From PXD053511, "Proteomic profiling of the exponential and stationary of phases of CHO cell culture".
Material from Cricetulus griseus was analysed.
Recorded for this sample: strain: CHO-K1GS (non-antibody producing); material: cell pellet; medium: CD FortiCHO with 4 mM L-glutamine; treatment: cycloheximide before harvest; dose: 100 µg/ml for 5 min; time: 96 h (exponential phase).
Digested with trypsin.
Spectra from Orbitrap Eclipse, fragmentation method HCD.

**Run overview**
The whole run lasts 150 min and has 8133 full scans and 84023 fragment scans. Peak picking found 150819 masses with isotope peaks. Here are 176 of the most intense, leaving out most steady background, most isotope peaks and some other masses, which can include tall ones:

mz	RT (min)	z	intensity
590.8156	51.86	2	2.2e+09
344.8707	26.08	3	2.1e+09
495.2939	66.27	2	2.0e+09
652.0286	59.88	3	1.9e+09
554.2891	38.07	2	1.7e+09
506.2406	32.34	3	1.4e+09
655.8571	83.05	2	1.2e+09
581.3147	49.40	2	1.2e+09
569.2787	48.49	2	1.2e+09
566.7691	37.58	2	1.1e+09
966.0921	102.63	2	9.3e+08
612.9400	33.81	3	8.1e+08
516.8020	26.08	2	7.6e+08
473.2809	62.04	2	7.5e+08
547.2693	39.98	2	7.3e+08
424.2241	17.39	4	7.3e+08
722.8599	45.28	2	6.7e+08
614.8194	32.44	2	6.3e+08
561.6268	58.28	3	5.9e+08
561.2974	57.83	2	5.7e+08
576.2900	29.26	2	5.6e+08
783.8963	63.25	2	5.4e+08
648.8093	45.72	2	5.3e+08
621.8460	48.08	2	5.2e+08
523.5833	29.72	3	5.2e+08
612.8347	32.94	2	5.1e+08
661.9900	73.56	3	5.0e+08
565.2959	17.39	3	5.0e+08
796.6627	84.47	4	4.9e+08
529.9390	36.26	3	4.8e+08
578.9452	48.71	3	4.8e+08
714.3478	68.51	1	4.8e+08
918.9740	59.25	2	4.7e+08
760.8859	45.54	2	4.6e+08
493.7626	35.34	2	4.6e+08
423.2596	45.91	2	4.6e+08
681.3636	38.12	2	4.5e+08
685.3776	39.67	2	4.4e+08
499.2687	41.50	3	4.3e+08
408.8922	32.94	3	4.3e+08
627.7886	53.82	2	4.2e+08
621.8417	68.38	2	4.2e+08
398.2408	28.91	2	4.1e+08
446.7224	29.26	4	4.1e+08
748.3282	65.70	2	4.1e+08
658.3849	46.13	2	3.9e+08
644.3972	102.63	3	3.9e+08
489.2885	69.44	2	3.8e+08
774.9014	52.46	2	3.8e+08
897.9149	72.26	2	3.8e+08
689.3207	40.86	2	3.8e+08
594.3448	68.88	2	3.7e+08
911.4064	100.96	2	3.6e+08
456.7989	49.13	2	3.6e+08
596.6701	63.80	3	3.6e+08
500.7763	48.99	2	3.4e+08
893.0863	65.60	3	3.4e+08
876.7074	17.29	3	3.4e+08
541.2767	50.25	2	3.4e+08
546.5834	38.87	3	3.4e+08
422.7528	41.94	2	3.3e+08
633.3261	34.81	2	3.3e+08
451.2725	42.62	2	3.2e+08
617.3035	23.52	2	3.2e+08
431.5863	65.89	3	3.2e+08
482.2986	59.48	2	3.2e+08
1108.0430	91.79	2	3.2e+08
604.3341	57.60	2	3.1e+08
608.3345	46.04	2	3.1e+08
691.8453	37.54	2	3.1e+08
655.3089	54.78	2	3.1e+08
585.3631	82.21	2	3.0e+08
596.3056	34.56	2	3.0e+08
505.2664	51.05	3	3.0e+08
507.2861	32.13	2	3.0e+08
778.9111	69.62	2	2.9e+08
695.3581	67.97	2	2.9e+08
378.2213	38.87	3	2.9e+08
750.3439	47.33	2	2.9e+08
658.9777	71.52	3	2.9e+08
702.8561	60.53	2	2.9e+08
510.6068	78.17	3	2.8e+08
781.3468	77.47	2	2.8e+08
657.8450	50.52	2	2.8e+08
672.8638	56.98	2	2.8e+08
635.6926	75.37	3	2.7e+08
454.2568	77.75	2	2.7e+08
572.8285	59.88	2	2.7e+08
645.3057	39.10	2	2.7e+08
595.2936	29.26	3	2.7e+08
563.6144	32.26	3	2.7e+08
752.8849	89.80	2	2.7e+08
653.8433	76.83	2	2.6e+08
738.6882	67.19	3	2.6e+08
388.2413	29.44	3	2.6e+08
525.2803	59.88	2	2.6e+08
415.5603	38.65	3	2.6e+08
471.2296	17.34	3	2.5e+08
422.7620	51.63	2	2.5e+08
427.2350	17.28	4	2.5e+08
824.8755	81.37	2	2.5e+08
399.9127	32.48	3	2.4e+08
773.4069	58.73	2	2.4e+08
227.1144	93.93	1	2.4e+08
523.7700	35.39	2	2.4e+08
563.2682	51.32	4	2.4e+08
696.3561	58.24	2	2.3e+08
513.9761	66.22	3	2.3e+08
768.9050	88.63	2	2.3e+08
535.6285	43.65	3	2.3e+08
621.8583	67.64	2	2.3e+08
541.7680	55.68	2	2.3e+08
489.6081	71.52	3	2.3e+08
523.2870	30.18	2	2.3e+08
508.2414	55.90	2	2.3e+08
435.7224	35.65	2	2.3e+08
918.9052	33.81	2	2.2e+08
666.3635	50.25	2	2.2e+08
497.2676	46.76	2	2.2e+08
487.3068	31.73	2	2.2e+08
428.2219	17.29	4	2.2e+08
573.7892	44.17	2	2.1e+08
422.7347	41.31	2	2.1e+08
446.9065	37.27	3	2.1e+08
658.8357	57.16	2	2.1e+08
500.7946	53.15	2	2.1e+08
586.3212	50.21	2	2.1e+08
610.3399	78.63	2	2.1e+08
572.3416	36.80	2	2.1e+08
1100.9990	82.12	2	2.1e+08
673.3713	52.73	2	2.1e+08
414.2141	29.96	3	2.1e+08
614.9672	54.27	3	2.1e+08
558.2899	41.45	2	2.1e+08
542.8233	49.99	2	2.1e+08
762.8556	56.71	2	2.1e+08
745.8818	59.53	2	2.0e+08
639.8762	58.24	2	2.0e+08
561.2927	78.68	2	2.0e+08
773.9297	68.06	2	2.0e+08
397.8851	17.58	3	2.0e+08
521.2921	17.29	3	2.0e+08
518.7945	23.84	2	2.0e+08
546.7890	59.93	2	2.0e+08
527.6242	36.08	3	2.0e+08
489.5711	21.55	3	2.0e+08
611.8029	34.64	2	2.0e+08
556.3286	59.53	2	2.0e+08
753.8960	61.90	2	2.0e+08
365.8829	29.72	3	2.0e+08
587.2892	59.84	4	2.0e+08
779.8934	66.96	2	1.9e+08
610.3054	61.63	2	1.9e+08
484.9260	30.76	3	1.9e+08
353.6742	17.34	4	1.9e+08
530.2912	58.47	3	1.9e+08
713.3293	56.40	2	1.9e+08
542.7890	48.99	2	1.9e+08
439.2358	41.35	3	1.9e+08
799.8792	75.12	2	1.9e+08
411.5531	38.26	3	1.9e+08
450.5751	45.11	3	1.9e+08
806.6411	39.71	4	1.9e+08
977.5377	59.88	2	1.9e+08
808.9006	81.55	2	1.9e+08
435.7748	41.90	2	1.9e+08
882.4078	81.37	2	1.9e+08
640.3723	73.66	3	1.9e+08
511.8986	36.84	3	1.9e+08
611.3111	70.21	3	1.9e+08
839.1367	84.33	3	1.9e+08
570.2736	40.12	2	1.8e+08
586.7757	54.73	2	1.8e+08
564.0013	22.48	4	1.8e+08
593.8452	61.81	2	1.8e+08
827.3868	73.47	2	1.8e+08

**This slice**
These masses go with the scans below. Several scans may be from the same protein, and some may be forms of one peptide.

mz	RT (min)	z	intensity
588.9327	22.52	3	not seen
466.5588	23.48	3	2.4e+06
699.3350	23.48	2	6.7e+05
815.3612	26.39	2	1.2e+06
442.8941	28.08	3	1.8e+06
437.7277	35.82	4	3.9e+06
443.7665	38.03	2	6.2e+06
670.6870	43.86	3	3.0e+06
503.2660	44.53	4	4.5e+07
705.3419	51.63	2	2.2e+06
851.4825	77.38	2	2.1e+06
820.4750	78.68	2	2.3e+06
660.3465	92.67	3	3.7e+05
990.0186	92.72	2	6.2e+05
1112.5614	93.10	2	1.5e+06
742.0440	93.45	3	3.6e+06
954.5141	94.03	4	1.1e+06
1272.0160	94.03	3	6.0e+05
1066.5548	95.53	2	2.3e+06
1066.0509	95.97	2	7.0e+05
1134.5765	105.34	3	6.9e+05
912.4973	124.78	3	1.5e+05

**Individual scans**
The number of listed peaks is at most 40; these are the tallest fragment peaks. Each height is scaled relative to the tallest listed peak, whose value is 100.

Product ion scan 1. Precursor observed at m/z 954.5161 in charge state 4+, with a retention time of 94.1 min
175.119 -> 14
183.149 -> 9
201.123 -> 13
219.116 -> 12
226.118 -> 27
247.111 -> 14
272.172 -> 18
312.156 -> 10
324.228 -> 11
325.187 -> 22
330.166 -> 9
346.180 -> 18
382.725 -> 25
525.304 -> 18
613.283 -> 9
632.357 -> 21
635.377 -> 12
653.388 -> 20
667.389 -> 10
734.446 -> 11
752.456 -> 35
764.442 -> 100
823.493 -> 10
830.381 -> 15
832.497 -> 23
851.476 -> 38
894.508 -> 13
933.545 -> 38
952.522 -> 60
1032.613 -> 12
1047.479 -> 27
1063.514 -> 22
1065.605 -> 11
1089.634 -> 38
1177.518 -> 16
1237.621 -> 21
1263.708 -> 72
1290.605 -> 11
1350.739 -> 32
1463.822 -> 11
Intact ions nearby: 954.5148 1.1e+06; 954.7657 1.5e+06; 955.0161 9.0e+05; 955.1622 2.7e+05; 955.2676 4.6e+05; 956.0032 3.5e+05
Best candidate: EVTPILVAQTQSSGPQTSTTPQVLSPTITSPPNALPR as its M+1 isotope
Est. probability: 90%
Alternatives: none
Interpreted peaks:
m/z 175.119: y1
m/z 201.123: a2
m/z 226.118: internal PQ
m/z 272.172: y2
m/z 312.156: b3-H2O
m/z 324.228: internal PIL
m/z 325.187: internal PQV
m/z 330.166: b3
m/z 382.725: y7 2+
m/z 525.304: internal PQVLS
m/z 632.357: y12 2+
m/z 635.377: b6-H2O
m/z 653.388: b6
m/z 667.389: y6
m/z 734.446: b7-H2O
m/z 752.456: b7
m/z 764.442: y7
m/z 823.493: b8
m/z 851.476: y8
m/z 894.508: y17 2+
m/z 933.545: b9-H2O
m/z 952.522: y9
m/z 1065.605: y10
m/z 1263.708: y12
m/z 1350.739: y13
m/z 1463.822: y14

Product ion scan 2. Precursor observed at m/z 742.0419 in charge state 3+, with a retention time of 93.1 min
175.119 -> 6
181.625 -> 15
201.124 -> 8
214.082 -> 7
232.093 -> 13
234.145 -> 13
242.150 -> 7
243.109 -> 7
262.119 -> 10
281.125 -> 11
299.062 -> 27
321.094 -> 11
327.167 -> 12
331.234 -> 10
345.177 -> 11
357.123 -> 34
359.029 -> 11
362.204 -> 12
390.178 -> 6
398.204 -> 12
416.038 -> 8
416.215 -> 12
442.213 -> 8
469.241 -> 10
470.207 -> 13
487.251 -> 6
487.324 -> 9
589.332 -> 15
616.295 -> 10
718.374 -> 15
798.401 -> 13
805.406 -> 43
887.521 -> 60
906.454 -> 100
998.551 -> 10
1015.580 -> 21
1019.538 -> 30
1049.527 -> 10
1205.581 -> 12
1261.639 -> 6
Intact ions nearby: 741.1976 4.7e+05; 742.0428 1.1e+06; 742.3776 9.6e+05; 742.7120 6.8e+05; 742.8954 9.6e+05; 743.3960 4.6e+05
Best candidate: SGSLAAESIFNQLTSENLQSK
Est. probability: 99%
Alternatives: none
Interpreted peaks:
m/z 201.124: internal SL
m/z 214.082: b3-H2O
m/z 232.093: b3
m/z 234.145: y2
m/z 242.150: internal QL
m/z 243.109: internal NQ
m/z 262.119: internal FN
m/z 327.167: b4-H2O
m/z 345.177: b4
m/z 362.204: y3
m/z 390.178: internal FNQ
m/z 398.204: b5-H2O
m/z 416.215: b5
m/z 469.241: b6-H2O
m/z 487.251: b6
m/z 589.332: y5
m/z 616.295: b7
m/z 718.374: y6
m/z 798.401: b9-H2O
m/z 805.406: y7
m/z 906.454: y8
m/z 1019.538: y9
m/z 1205.581: b12
m/z 1261.639: y11

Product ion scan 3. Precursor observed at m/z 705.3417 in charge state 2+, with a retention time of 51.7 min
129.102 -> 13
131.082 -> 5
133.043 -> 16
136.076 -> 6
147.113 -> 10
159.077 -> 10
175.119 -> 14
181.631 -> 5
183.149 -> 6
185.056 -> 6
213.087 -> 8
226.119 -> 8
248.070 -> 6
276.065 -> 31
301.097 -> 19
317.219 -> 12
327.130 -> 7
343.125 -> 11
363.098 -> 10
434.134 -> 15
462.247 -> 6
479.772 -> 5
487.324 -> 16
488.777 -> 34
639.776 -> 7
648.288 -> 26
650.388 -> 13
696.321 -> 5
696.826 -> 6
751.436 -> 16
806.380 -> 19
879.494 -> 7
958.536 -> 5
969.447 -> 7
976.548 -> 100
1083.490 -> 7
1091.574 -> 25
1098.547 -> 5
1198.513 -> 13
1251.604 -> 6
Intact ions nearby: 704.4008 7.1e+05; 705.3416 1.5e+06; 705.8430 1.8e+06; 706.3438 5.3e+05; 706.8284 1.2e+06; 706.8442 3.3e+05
Best candidate: ASC(+57.02)DPQTYGIGLK
Est. probability: 99%
Alternatives: none
Interpreted peaks:
m/z 129.102: y1-H2O
m/z 131.082: a2
m/z 133.043: C(cam) immonium
m/z 136.076: Y immonium
m/z 147.113: y1
m/z 159.077: b2
m/z 213.087: internal DP
m/z 226.119: internal PQ
m/z 248.070: internal SC(+57.02)
m/z 276.065: internal C(+57.02)D
m/z 301.097: b3-H2O
m/z 317.219: y3
m/z 363.098: internal SC(+57.02)D
m/z 434.134: b4
m/z 479.772: y9-H2O 2+
m/z 487.324: y5
m/z 488.777: y9 2+
m/z 650.388: y6
m/z 696.826: p-NH3 2+
m/z 751.436: y7
m/z 879.494: y8
m/z 958.536: y9-H2O
m/z 976.548: y9
m/z 1091.574: y10
m/z 1251.604: y11

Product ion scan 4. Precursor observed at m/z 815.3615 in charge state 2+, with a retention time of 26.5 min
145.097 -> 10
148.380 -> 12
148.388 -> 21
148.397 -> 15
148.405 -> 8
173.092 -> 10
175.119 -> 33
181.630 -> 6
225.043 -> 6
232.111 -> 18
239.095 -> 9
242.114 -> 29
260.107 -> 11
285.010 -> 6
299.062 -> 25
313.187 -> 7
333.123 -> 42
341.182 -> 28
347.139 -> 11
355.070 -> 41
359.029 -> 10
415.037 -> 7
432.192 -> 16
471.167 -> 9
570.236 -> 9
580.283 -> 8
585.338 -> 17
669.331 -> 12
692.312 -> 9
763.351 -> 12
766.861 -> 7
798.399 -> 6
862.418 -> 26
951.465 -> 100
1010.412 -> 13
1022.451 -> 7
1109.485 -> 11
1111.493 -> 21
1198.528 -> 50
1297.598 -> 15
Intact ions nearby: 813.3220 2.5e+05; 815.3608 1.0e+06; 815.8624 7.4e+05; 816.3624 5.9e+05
Best candidate: TAC(+57.02)VSC(+57.02)PGQGGSHAAVA
Est. probability: 90%
Alternatives: none
Interpreted peaks:
m/z 145.097: a2
m/z 173.092: b2
m/z 313.187: y4-H2O
m/z 333.123: b3
m/z 347.139: internal C(+57.02)VS
m/z 432.192: b4
m/z 669.331: y8
m/z 951.465: y11
m/z 1111.493: y12
m/z 1198.528: y13
m/z 1297.598: y14

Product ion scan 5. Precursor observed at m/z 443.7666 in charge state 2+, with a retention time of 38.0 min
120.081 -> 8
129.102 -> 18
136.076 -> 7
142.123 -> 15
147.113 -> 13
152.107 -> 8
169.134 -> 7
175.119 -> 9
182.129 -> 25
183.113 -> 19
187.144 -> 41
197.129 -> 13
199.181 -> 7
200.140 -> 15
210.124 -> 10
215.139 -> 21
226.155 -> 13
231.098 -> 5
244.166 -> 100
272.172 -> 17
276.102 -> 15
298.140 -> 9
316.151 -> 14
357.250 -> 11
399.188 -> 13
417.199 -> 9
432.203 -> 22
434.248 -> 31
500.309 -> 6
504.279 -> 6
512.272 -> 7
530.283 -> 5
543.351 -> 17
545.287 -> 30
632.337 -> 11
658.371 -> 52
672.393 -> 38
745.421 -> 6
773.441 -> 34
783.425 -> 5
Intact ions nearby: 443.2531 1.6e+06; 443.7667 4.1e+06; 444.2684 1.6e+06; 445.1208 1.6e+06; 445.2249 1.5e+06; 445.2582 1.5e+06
Best candidate: LTESVIPK
Est. probability: 99%
Alternatives: none
Interpreted peaks:
m/z 129.102: y1-H2O
m/z 147.113: y1
m/z 187.144: a2
m/z 197.129: b2-H2O
m/z 215.139: b2
m/z 226.155: y2-H2O
m/z 231.098: internal TE
m/z 244.166: y2
m/z 298.140: internal ESV-H2O
m/z 316.151: internal ESV
m/z 357.250: y3
m/z 417.199: internal TESV
m/z 512.272: b5-H2O
m/z 530.283: b5
m/z 543.351: y5
m/z 672.393: y6
m/z 773.441: y7

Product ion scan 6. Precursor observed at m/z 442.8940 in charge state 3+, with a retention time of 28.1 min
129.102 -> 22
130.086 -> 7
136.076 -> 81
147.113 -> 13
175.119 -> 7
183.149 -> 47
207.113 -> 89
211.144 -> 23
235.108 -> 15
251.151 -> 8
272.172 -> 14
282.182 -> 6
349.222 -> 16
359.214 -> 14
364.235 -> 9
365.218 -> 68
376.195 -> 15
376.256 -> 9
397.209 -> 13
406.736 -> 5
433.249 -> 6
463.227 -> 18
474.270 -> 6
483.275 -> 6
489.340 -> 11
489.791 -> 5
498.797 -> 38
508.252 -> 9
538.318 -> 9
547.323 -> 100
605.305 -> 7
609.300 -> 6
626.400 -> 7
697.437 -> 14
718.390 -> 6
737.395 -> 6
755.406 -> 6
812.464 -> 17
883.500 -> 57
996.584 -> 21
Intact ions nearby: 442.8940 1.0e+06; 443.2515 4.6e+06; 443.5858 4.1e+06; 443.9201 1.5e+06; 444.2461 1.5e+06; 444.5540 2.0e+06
Best candidate: IIHLEEESGSGR
Est. probability: 90%
Alternatives: none
Interpreted peaks:
m/z 175.119: y1
m/z 364.235: b3
m/z 376.195: y4
m/z 463.227: y5
Probable second peptide in the scan: AYPLADAHLTKK [z=3] - y1 147.113, b2 235.108, y3 376.256, y4 489.340, y5 626.400, y6 697.437, y7 812.464, y8 883.500, y9 996.584

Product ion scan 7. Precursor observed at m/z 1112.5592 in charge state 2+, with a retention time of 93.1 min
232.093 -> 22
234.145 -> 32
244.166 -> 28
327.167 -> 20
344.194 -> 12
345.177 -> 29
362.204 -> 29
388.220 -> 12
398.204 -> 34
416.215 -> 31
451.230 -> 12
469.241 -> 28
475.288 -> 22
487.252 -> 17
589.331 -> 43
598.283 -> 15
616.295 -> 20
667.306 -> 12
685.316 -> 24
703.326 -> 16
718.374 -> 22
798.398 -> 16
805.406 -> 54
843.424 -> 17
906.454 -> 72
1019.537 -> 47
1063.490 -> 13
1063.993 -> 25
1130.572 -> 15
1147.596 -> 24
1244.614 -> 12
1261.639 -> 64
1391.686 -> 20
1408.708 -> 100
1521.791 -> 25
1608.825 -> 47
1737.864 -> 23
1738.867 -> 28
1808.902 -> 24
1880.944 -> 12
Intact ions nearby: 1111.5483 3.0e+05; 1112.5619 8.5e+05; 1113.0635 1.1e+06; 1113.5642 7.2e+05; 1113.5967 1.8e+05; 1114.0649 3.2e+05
The same neutral mass as scan 2, in a different charge state and at about the same time. Shared peaks include scan 2's y2, y3, y5, y6, y7, y8, y9 and y11.
Best candidate: SGSLAAESIFNQLTSENLQSK
Est. probability: 99%
Alternatives: none
Interpreted peaks:
m/z 232.093: b3
m/z 234.145: y2
m/z 327.167: b4-H2O
m/z 344.194: y3-H2O
m/z 345.177: b4
m/z 362.204: y3
m/z 388.220: a5
m/z 398.204: b5-H2O
m/z 416.215: b5
m/z 469.241: b6-H2O
m/z 475.288: y4
m/z 487.252: b6
m/z 589.331: y5
m/z 598.283: b7-H2O
m/z 616.295: b7
m/z 685.316: b8-H2O
m/z 703.326: b8
m/z 718.374: y6
m/z 798.398: b9-H2O
m/z 805.406: y7
m/z 906.454: y8
m/z 1019.537: y9
m/z 1130.572: y10-NH3
m/z 1147.596: y10
m/z 1244.614: y11-NH3
m/z 1261.639: y11
m/z 1391.686: y12-NH3
m/z 1408.708: y12
m/z 1521.791: y13
m/z 1608.825: y14
m/z 1737.864: y15
m/z 1738.867: y15 13C
m/z 1808.902: y16

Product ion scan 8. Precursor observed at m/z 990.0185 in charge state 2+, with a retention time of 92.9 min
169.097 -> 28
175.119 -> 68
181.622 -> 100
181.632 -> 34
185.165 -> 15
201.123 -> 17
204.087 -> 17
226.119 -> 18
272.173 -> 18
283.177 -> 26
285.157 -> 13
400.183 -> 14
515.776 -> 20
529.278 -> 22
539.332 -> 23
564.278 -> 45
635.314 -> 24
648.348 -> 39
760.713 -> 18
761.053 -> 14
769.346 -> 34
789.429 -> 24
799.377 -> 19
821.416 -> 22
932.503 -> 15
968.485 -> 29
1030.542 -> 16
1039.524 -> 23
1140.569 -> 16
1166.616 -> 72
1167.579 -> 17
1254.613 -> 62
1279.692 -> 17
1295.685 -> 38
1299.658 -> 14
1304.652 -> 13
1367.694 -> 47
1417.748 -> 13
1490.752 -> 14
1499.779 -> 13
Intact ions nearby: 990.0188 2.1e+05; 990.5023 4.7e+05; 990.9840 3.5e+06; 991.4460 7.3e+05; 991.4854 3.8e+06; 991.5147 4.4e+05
Best candidate: LVNDGILSQAFSVAPEYR
Est. probability: 99%
Alternatives: none
Interpreted peaks:
m/z 175.119: y1
m/z 185.165: a2
m/z 400.183: internal NDGI
m/z 564.278: y4
m/z 635.314: y5
m/z 821.416: y7
m/z 968.485: y8
m/z 1039.524: y9
m/z 1167.579: y10
m/z 1254.613: y11
m/z 1367.694: y12

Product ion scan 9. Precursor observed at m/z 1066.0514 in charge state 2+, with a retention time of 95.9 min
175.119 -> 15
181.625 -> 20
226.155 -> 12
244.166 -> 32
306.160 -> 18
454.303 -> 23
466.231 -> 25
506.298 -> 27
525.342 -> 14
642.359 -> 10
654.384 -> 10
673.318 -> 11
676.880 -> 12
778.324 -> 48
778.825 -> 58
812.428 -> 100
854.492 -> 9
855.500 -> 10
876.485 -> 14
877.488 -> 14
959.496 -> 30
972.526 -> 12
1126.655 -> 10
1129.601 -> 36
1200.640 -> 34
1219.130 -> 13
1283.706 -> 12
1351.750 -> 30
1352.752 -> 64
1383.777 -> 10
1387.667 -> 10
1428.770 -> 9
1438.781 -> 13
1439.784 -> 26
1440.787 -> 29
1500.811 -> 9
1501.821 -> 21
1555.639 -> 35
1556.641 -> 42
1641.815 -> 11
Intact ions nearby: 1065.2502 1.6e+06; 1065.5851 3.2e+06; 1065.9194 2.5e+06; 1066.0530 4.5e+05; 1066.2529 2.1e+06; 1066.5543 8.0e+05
Best candidate: TLMSAEANLAGLFPPSEVQR
Est. probability: 90%
Alternatives: none
Interpreted peaks:
m/z 175.119: y1
m/z 812.428: y7
m/z 959.496: y8
m/z 1129.601: y10
m/z 1200.640: y11
Probable second peptide in the scan: KYTLPPGVDPTLVSSSLSPEGTLTVEAPLPK [z=3] - y2 244.166, y4 454.303, b4 506.298, y5 525.342, y6 654.384, y13 1351.750, y14 1438.781

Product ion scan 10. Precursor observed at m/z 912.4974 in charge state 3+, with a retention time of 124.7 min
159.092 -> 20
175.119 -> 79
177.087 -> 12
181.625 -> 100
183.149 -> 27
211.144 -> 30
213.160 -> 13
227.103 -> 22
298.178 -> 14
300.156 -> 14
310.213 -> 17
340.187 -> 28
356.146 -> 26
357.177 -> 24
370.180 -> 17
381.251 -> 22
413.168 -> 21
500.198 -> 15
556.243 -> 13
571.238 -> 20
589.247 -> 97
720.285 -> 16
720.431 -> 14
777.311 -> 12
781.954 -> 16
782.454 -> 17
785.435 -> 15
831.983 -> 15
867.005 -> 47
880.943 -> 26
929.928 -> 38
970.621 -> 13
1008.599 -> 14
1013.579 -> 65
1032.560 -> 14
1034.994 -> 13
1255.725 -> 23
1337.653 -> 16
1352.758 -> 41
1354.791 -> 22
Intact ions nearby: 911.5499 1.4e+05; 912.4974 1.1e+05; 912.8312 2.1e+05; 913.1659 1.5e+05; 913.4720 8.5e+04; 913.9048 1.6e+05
Best candidate: THPVPLGTPIPLEPLVALLGMPEEGSA
Est. probability: 90%
Alternatives: none
Interpreted peaks:
m/z 177.087: y2
m/z 310.213: internal VPL
m/z 340.187: internal PLE
m/z 356.146: internal PEE
m/z 381.251: internal PLVA
m/z 413.168: internal PEEG
m/z 500.198: internal PEEGS
m/z 571.238: y6-H2O
m/z 589.247: y6
m/z 720.285: y7
m/z 777.311: y8
m/z 781.954: b15 2+
m/z 782.454: b15 2+ 13C
m/z 785.435: b8-H2O
m/z 867.005: b17 2+
m/z 1008.599: b20 2+
m/z 1013.579: b10
m/z 1352.758: b13

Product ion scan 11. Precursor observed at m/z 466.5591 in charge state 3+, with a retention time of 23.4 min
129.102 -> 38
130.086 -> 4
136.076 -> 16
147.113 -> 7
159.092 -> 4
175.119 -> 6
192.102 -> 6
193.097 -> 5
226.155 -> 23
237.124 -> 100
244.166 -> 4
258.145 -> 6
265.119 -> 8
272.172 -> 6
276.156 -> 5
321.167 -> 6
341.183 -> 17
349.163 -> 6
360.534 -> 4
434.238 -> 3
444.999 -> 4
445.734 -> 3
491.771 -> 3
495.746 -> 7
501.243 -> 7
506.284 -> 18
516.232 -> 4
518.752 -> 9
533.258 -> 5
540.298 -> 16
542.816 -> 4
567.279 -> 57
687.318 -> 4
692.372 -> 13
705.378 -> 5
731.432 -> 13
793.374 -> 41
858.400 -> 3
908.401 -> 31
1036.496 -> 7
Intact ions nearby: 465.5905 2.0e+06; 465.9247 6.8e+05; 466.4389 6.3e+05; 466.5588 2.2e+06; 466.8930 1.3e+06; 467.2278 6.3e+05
Best candidate: TYPKDPYQEEK
Est. probability: 99%
Alternatives: none
Interpreted peaks:
m/z 129.102: y1-H2O
m/z 130.086: y1-NH3
m/z 136.076: Y immonium
m/z 147.113: y1
m/z 226.155: internal PK
m/z 237.124: a2
m/z 258.145: y2-H2O
m/z 265.119: b2
m/z 276.156: y2
m/z 341.183: internal PKD
m/z 516.232: y4-NH3
m/z 518.752: y8 2+
m/z 533.258: y4
m/z 567.279: y9 2+
m/z 793.374: y6
m/z 908.401: y7
m/z 1036.496: y8
Probable second peptide in the scan: SRQEWESAGQQAPHPR [z=4] - y1 175.119, y2 272.172, b4 501.243, y4 506.284, b5 687.318, y6 705.378

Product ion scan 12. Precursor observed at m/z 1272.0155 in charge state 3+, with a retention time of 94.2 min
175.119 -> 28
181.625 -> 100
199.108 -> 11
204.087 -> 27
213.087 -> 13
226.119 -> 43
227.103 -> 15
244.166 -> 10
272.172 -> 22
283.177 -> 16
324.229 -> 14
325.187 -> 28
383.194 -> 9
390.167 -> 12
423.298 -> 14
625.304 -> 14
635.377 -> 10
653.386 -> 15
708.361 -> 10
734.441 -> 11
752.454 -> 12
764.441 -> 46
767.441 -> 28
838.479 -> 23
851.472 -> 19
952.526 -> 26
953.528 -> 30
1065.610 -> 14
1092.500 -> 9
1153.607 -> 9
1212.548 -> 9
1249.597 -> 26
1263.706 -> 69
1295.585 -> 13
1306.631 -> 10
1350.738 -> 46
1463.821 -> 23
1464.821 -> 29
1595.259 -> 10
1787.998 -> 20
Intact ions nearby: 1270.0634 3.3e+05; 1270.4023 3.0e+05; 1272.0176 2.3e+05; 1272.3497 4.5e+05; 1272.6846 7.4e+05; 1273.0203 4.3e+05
Best candidate: EVTPILVAQTQSSGPQTSTTPQVLSPTITSPPNALPR
Est. probability: 90%
Alternatives: none
Interpreted peaks:
m/z 175.119: y1
m/z 199.108: internal TP
m/z 226.119: internal PQ
m/z 272.172: y2
m/z 324.229: internal PIL
m/z 325.187: internal PQV
m/z 383.194: internal TSPP
m/z 423.298: internal PILV
m/z 635.377: b6-H2O
m/z 653.386: b6
m/z 734.441: b7-H2O
m/z 752.454: b7
m/z 764.441: y7
m/z 851.472: y8
m/z 952.526: y9
m/z 953.528: y9 13C
m/z 1065.610: y10
m/z 1263.706: y12
m/z 1350.738: y13
m/z 1463.821: y14
m/z 1464.821: y14 13C
m/z 1787.998: y17

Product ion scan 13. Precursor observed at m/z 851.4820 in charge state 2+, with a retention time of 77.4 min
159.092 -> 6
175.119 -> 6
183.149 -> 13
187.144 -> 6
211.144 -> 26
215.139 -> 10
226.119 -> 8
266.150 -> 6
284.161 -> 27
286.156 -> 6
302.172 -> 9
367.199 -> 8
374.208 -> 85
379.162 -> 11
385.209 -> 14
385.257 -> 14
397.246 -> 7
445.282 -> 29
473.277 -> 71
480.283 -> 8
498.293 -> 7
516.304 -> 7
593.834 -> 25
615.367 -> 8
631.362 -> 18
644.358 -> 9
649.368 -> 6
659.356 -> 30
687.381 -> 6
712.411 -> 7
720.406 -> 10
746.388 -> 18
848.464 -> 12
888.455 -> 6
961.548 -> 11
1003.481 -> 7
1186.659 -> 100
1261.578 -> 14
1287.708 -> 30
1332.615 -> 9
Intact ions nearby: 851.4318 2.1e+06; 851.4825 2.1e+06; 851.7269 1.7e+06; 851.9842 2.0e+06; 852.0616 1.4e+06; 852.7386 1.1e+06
Best candidate: LSTITPQIQAFNLQK
Est. probability: 99%
Alternatives: none
Interpreted peaks:
m/z 284.161: b3-H2O
m/z 302.172: b3
m/z 397.246: b4-H2O
m/z 498.293: b5-H2O
m/z 516.304: b5
m/z 593.834: y10 2+
m/z 644.358: y11 2+
m/z 649.368: y5
m/z 720.406: y6
m/z 848.464: y7
m/z 961.548: y8
m/z 1186.659: y10
m/z 1287.708: y11
Probable second peptide in the scan: EQFGNNPFSSLAGNSDNSSSQPLR [z=3] - y1 175.119, y3 385.257, y6 687.381, y8 888.455, y9 1003.481, y12 1261.578, y13 1332.615

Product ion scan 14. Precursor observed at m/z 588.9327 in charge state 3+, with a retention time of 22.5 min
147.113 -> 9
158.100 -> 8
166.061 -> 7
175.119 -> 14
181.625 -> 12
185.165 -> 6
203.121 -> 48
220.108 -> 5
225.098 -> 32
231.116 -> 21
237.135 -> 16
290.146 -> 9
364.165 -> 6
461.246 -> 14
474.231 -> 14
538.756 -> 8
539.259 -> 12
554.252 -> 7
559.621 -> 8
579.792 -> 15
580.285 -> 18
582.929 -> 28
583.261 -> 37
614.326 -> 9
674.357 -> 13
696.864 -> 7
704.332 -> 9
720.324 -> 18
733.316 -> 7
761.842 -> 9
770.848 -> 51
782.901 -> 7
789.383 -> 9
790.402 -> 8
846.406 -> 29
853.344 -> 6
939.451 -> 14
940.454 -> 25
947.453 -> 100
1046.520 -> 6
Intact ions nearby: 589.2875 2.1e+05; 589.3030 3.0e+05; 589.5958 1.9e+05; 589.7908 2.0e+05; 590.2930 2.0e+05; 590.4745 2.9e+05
Best candidate: SHTGERPFLC(+57.02)SEC(+57.02)GK
Est. probability: 90%
Alternatives: none
Interpreted peaks:
m/z 147.113: y1
m/z 225.098: b2
m/z 364.165: y3
m/z 582.929: p-H2O 3+
m/z 583.261: p-NH3 3+
m/z 720.324: y12 2+
m/z 761.842: y13-H2O 2+
m/z 770.848: y13 2+
Probable second peptide in the scan: MVTGDNVNTAR [z=2] - y1 175.119, b2 231.116, y4 461.246, y6 674.357, y7 789.383, y8 846.406, y9 947.453, y10 1046.520

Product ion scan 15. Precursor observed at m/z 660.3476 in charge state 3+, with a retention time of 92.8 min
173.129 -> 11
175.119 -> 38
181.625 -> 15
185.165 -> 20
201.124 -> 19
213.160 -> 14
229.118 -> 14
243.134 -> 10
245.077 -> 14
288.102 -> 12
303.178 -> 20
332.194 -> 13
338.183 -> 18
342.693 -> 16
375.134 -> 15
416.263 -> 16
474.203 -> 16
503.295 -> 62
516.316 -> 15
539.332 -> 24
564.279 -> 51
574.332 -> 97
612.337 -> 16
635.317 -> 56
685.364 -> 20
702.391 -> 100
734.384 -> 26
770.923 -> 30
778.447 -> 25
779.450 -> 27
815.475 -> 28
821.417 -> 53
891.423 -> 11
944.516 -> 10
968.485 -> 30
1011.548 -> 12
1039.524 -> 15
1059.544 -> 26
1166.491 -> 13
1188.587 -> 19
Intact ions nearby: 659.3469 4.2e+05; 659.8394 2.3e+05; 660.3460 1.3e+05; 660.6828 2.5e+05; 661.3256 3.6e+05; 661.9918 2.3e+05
Same neutral mass as scan 8, in a different charge state and at about the same time. Shared peaks include that scan's y1, y4, y5, y7, y8 and y9.
Best candidate: LVNDGILSQAFSVAPEYR
Est. probability: 99%
Alternatives: none
Interpreted peaks:
m/z 175.119: y1
m/z 185.165: a2
m/z 213.160: b2
m/z 338.183: y2
m/z 564.279: y4
m/z 612.337: b6
m/z 635.317: y5
m/z 734.384: y6
m/z 821.417: y7
m/z 968.485: y8
m/z 1011.548: b10
m/z 1039.524: y9
Probable second peptide in the scan: SSMSVTSLEDELQASIQR [z=3] - y2 303.178, y3 416.263, y4 503.295, y5 574.332, y6 702.391, y7 815.475, y8 944.516, y9 1059.544, b11 1166.491, y10 1188.587

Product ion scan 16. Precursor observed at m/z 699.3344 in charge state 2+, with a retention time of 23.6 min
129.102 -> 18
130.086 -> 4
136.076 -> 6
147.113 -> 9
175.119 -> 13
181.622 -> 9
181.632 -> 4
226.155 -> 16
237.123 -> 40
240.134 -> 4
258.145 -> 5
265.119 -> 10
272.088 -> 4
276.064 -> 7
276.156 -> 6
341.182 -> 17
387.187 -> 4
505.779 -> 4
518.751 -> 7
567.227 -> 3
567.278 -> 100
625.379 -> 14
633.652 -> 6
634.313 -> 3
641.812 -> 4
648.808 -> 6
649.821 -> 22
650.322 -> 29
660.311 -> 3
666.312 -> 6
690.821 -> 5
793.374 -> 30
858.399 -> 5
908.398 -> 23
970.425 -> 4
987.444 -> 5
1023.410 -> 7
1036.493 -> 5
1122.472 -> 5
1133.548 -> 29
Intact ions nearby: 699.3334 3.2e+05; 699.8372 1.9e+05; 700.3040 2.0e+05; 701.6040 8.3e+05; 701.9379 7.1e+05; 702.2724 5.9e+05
The same neutral mass as scan 11, at another charge and at about the same time. The peaks in common include scan 11's b2, y1, y2, y6, y7, y8, y8 2+ and y9 2+.
Best candidate: TYPKDPYQEEK
Est. probability: 99%
Alternatives: none
Interpreted peaks:
m/z 129.102: y1-H2O
m/z 130.086: y1-NH3
m/z 136.076: Y immonium
m/z 147.113: y1
m/z 226.155: internal PK
m/z 237.123: a2
m/z 258.145: y2-H2O
m/z 265.119: b2
m/z 276.156: y2
m/z 341.182: internal PKD
m/z 387.187: y3-H2O
m/z 518.751: y8 2+
m/z 567.278: y9 2+
m/z 648.808: y10 2+
m/z 690.821: p-NH3 2+
m/z 793.374: y6
m/z 908.398: y7
m/z 1036.493: y8
m/z 1133.548: y9

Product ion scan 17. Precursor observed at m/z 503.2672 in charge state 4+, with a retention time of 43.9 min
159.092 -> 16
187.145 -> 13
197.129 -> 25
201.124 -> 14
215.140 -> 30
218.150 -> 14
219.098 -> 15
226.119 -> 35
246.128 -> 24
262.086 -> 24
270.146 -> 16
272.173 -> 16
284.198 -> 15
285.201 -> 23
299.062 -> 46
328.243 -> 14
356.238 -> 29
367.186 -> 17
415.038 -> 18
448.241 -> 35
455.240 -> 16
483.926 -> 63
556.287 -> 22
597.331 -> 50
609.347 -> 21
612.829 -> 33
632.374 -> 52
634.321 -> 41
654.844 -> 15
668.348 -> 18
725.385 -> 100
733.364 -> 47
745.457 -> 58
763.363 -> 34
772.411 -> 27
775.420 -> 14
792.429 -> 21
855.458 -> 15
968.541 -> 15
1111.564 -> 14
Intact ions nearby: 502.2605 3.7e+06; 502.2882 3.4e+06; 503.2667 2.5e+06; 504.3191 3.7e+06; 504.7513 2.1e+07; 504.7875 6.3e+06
Best candidate: SSTSVVPQITTHYTVHPR
Est. probability: 90%
Alternatives: none
Interpreted peaks:
m/z 272.173: y2
m/z 455.240: y7 2+
m/z 483.926: y12 3+
m/z 556.287: y9 2+
m/z 609.347: y5
m/z 612.829: y10 2+
m/z 668.348: y11-NH3 2+
m/z 725.385: y12 2+
m/z 772.411: y6
m/z 1111.564: y9

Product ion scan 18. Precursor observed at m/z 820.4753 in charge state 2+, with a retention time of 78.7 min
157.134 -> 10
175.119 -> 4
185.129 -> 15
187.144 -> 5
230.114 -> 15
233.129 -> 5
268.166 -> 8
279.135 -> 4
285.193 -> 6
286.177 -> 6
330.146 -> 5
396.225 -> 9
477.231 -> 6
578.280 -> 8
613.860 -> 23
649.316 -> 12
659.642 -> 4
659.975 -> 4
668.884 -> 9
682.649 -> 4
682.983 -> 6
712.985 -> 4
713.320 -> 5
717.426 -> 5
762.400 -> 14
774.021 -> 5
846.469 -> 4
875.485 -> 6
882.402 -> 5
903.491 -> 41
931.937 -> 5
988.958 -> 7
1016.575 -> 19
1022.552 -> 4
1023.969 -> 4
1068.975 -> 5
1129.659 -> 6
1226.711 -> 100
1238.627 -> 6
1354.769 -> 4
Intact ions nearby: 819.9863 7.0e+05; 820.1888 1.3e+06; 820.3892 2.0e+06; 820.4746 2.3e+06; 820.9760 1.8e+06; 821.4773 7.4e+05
Best candidate: ALTQPLLGEQSLLTR
Est. probability: 99%
Alternatives: none
Interpreted peaks:
m/z 157.134: a2
m/z 175.119: y1
m/z 185.129: b2
m/z 230.114: internal TQ
m/z 268.166: b3-H2O
m/z 286.177: b3
m/z 396.225: b4-H2O
m/z 613.860: y11 2+
m/z 668.884: y12-H2O 2+
m/z 717.426: y6
m/z 846.469: y7
m/z 903.491: y8
m/z 1016.575: y9
m/z 1129.659: y10
m/z 1226.711: y11
m/z 1354.769: y12
Probable second peptide in the scan: SNNTSKPSHSVDAHTAEVNC(+57.02)LSFNPYSEFILATGSADK [z=5] - y5 477.231, y6 578.280, y7 649.316, y8 762.400, y9 875.485, y10 1022.552, y12 1238.627

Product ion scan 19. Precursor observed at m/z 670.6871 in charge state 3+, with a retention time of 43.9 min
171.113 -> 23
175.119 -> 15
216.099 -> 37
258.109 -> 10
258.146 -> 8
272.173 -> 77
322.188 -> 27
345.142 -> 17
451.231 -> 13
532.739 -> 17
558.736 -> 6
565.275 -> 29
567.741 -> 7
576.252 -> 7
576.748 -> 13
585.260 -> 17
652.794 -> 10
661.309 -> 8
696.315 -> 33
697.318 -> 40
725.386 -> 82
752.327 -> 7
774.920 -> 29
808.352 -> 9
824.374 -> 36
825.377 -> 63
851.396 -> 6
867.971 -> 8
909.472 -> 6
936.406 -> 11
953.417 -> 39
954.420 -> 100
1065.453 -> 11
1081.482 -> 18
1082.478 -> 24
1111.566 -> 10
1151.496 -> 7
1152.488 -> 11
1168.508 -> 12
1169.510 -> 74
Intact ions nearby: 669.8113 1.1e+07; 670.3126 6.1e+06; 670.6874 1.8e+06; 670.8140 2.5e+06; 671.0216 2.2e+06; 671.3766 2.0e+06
Same neutral mass as scan 17, in a different charge state and at about the same time. Shared peaks include that scan's y2, y9 and y12 2+.
Best candidate: SSTSVVPQITTHYTVHPR
Est. probability: 90%
Alternatives: none
Interpreted peaks:
m/z 175.119: y1
m/z 258.109: b3-H2O
m/z 272.173: y2
m/z 345.142: b4-H2O
m/z 725.386: y12 2+
m/z 774.920: y13 2+
m/z 867.971: y15 2+
m/z 909.472: y7
m/z 1111.566: y9

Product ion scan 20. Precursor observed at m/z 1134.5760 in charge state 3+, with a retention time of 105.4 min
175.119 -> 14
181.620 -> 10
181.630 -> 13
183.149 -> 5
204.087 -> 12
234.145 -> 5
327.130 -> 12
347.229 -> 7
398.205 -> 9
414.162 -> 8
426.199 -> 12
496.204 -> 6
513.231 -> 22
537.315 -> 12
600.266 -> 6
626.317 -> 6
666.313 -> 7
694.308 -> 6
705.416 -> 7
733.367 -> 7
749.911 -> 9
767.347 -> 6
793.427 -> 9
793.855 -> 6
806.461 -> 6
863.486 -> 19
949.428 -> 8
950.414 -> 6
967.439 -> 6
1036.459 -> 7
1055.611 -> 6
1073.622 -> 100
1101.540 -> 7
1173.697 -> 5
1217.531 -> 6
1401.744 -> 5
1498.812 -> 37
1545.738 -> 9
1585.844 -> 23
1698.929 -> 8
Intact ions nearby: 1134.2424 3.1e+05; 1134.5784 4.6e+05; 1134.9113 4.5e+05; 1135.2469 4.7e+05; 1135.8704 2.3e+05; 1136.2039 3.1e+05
Best candidate: YSLNTDSSVSYIDSAVISPDNVPLGTGTSILSK as its M+1 isotope
Est. probability: 90%
Alternatives: none
Interpreted peaks:
m/z 234.145: y2
m/z 327.130: internal PDN
m/z 347.229: y3
m/z 414.162: internal SPDN
m/z 426.199: internal PDNV
m/z 537.315: y11 2+
m/z 666.313: a6
m/z 694.308: b6
m/z 705.416: y7
m/z 749.911: y15 2+
m/z 793.427: y16 2+
m/z 806.461: y8
m/z 863.486: y9
m/z 949.428: b9-H2O
m/z 950.414: b9-NH3
m/z 967.439: b9
m/z 1036.459: b10-H2O
m/z 1055.611: y11-H2O
m/z 1073.622: y11
m/z 1217.531: b11
m/z 1498.812: y15
m/z 1585.844: y16
m/z 1698.929: y17

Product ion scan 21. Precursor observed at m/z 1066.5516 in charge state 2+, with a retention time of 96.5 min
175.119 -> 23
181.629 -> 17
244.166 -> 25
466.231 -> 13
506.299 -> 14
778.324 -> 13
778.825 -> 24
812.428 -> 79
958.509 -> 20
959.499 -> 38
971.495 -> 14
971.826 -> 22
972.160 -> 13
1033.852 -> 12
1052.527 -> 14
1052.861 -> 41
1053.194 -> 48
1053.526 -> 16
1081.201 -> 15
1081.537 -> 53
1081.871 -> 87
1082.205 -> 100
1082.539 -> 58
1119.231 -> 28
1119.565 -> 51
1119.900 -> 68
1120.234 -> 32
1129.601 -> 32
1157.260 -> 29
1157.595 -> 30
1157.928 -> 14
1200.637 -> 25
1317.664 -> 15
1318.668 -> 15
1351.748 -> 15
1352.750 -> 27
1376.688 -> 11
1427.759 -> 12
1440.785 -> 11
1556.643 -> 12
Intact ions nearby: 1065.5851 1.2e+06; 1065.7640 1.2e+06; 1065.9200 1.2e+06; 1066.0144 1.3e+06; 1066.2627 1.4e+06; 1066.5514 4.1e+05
Best candidate: TLMSAEANLAGLFPPSEVQR as its M+1 isotope
Est. probability: 90%
Alternatives: none
Interpreted peaks:
m/z 175.119: y1
m/z 812.428: y7
m/z 959.499: y8
m/z 1129.601: y10
m/z 1200.637: y11
m/z 1427.759: y13

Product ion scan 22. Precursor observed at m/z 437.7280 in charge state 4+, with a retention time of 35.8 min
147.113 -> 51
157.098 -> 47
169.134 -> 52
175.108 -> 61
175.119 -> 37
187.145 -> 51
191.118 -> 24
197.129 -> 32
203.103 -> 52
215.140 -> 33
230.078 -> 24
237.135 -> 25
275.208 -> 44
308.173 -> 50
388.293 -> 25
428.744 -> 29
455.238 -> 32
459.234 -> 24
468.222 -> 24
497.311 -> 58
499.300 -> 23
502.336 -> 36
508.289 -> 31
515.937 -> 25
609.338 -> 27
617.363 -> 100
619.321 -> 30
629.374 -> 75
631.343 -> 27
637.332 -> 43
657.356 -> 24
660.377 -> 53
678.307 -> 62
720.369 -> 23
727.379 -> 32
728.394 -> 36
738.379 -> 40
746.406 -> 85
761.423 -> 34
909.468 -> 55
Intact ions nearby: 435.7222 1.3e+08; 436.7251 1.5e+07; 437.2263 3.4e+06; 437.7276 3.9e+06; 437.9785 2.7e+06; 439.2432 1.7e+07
Best candidate: TTGLHVTEYEDNLKK
Est. probability: 98%
Alternatives: none
Interpreted peaks:
m/z 147.113: y1
m/z 175.108: a2
m/z 203.103: b2
m/z 275.208: y2
m/z 308.173: internal GLH
m/z 388.293: y3
m/z 455.238: y7 2+
m/z 459.234: y11 3+
m/z 502.336: y4
m/z 515.937: y13 3+
m/z 609.338: b6
m/z 617.363: y5
m/z 728.394: y6-H2O
m/z 746.406: y6
m/z 909.468: y7

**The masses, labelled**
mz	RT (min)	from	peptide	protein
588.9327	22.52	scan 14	SHTGERPFLC(+57.02)SEC(+57.02)GK	Znf668
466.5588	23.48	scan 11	TYPKDPYQEEK	Acp2
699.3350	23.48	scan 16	TYPKDPYQEEK	Acp2
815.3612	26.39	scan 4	TAC(+57.02)VSC(+57.02)PGQGGSHAAVA	Daglb
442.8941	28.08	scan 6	IIHLEEESGSGR	Daglb
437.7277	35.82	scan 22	TTGLHVTEYEDNLKK	Etfdh
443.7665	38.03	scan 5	LTESVIPK	Acp2
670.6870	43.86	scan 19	SSTSVVPQITTHYTVHPR	Etfdh
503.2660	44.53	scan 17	SSTSVVPQITTHYTVHPR	Etfdh
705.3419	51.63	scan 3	ASC(+57.02)DPQTYGIGLK	Etfdh
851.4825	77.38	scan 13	LSTITPQIQAFNLQK	Cdc27
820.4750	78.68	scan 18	ALTQPLLGEQSLLTR	Daglb
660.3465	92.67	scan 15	LVNDGILSQAFSVAPEYR	Daglb
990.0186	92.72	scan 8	LVNDGILSQAFSVAPEYR	Daglb
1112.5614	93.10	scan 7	SGSLAAESIFNQLTSENLQSK	Etfdh
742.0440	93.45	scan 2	SGSLAAESIFNQLTSENLQSK	Etfdh
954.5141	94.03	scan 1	EVTPILVAQTQSSGPQTSTTPQVLSPTITSPPNALPR as its M+1 isotope	Cdc27
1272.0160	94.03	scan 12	EVTPILVAQTQSSGPQTSTTPQVLSPTITSPPNALPR	Cdc27
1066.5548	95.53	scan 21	TLMSAEANLAGLFPPSEVQR as its M+1 isotope	Acp2
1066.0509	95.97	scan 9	TLMSAEANLAGLFPPSEVQR	Acp2
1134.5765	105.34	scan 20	YSLNTDSSVSYIDSAVISPDNVPLGTGTSILSK as its M+1 isotope	Cdc27
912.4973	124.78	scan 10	THPVPLGTPIPLEPLVALLGMPEEGSA	Znf668

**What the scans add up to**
- Scans 1, 12, 13 and 20: 3 peptides of Cell division cycle protein 27 homolog (Cdc27, A0A8C2QGW7). These scans cover residues 224-256, 347-383 and 449-463 of its 831 residues.
- Scans 2, 3, 7, 17, 19 and 22: 4 peptides of Electron transfer flavoprotein-ubiquinone oxidoreductase (Etfdh, A0A8C2N3Y3). These scans cover residues 34-51, 264-276 and 406-441 of its 617 residues.
- Scans 4, 6, 8, 15 and 18: 4 peptides of Diacylglycerol lipase-beta (Daglb, A0A8C2MEG3). These scans cover residues 419-436, 554-568, 595-606 and 655-671 of its 671 residues.
- Scans 5, 9, 11, 16 and 21: 3 peptides of Lysosomal acid phosphatase (Acp2, G3GYK2). These scans cover residues 50-60, 110-129 and 357-364 of its 423 residues.
- Scans 10 and 14: 2 peptides of Zinc finger protein 668 (Znf668, A0A3L7I1L1). These scans cover residues 217-231 and 594-620 of its 620 residues.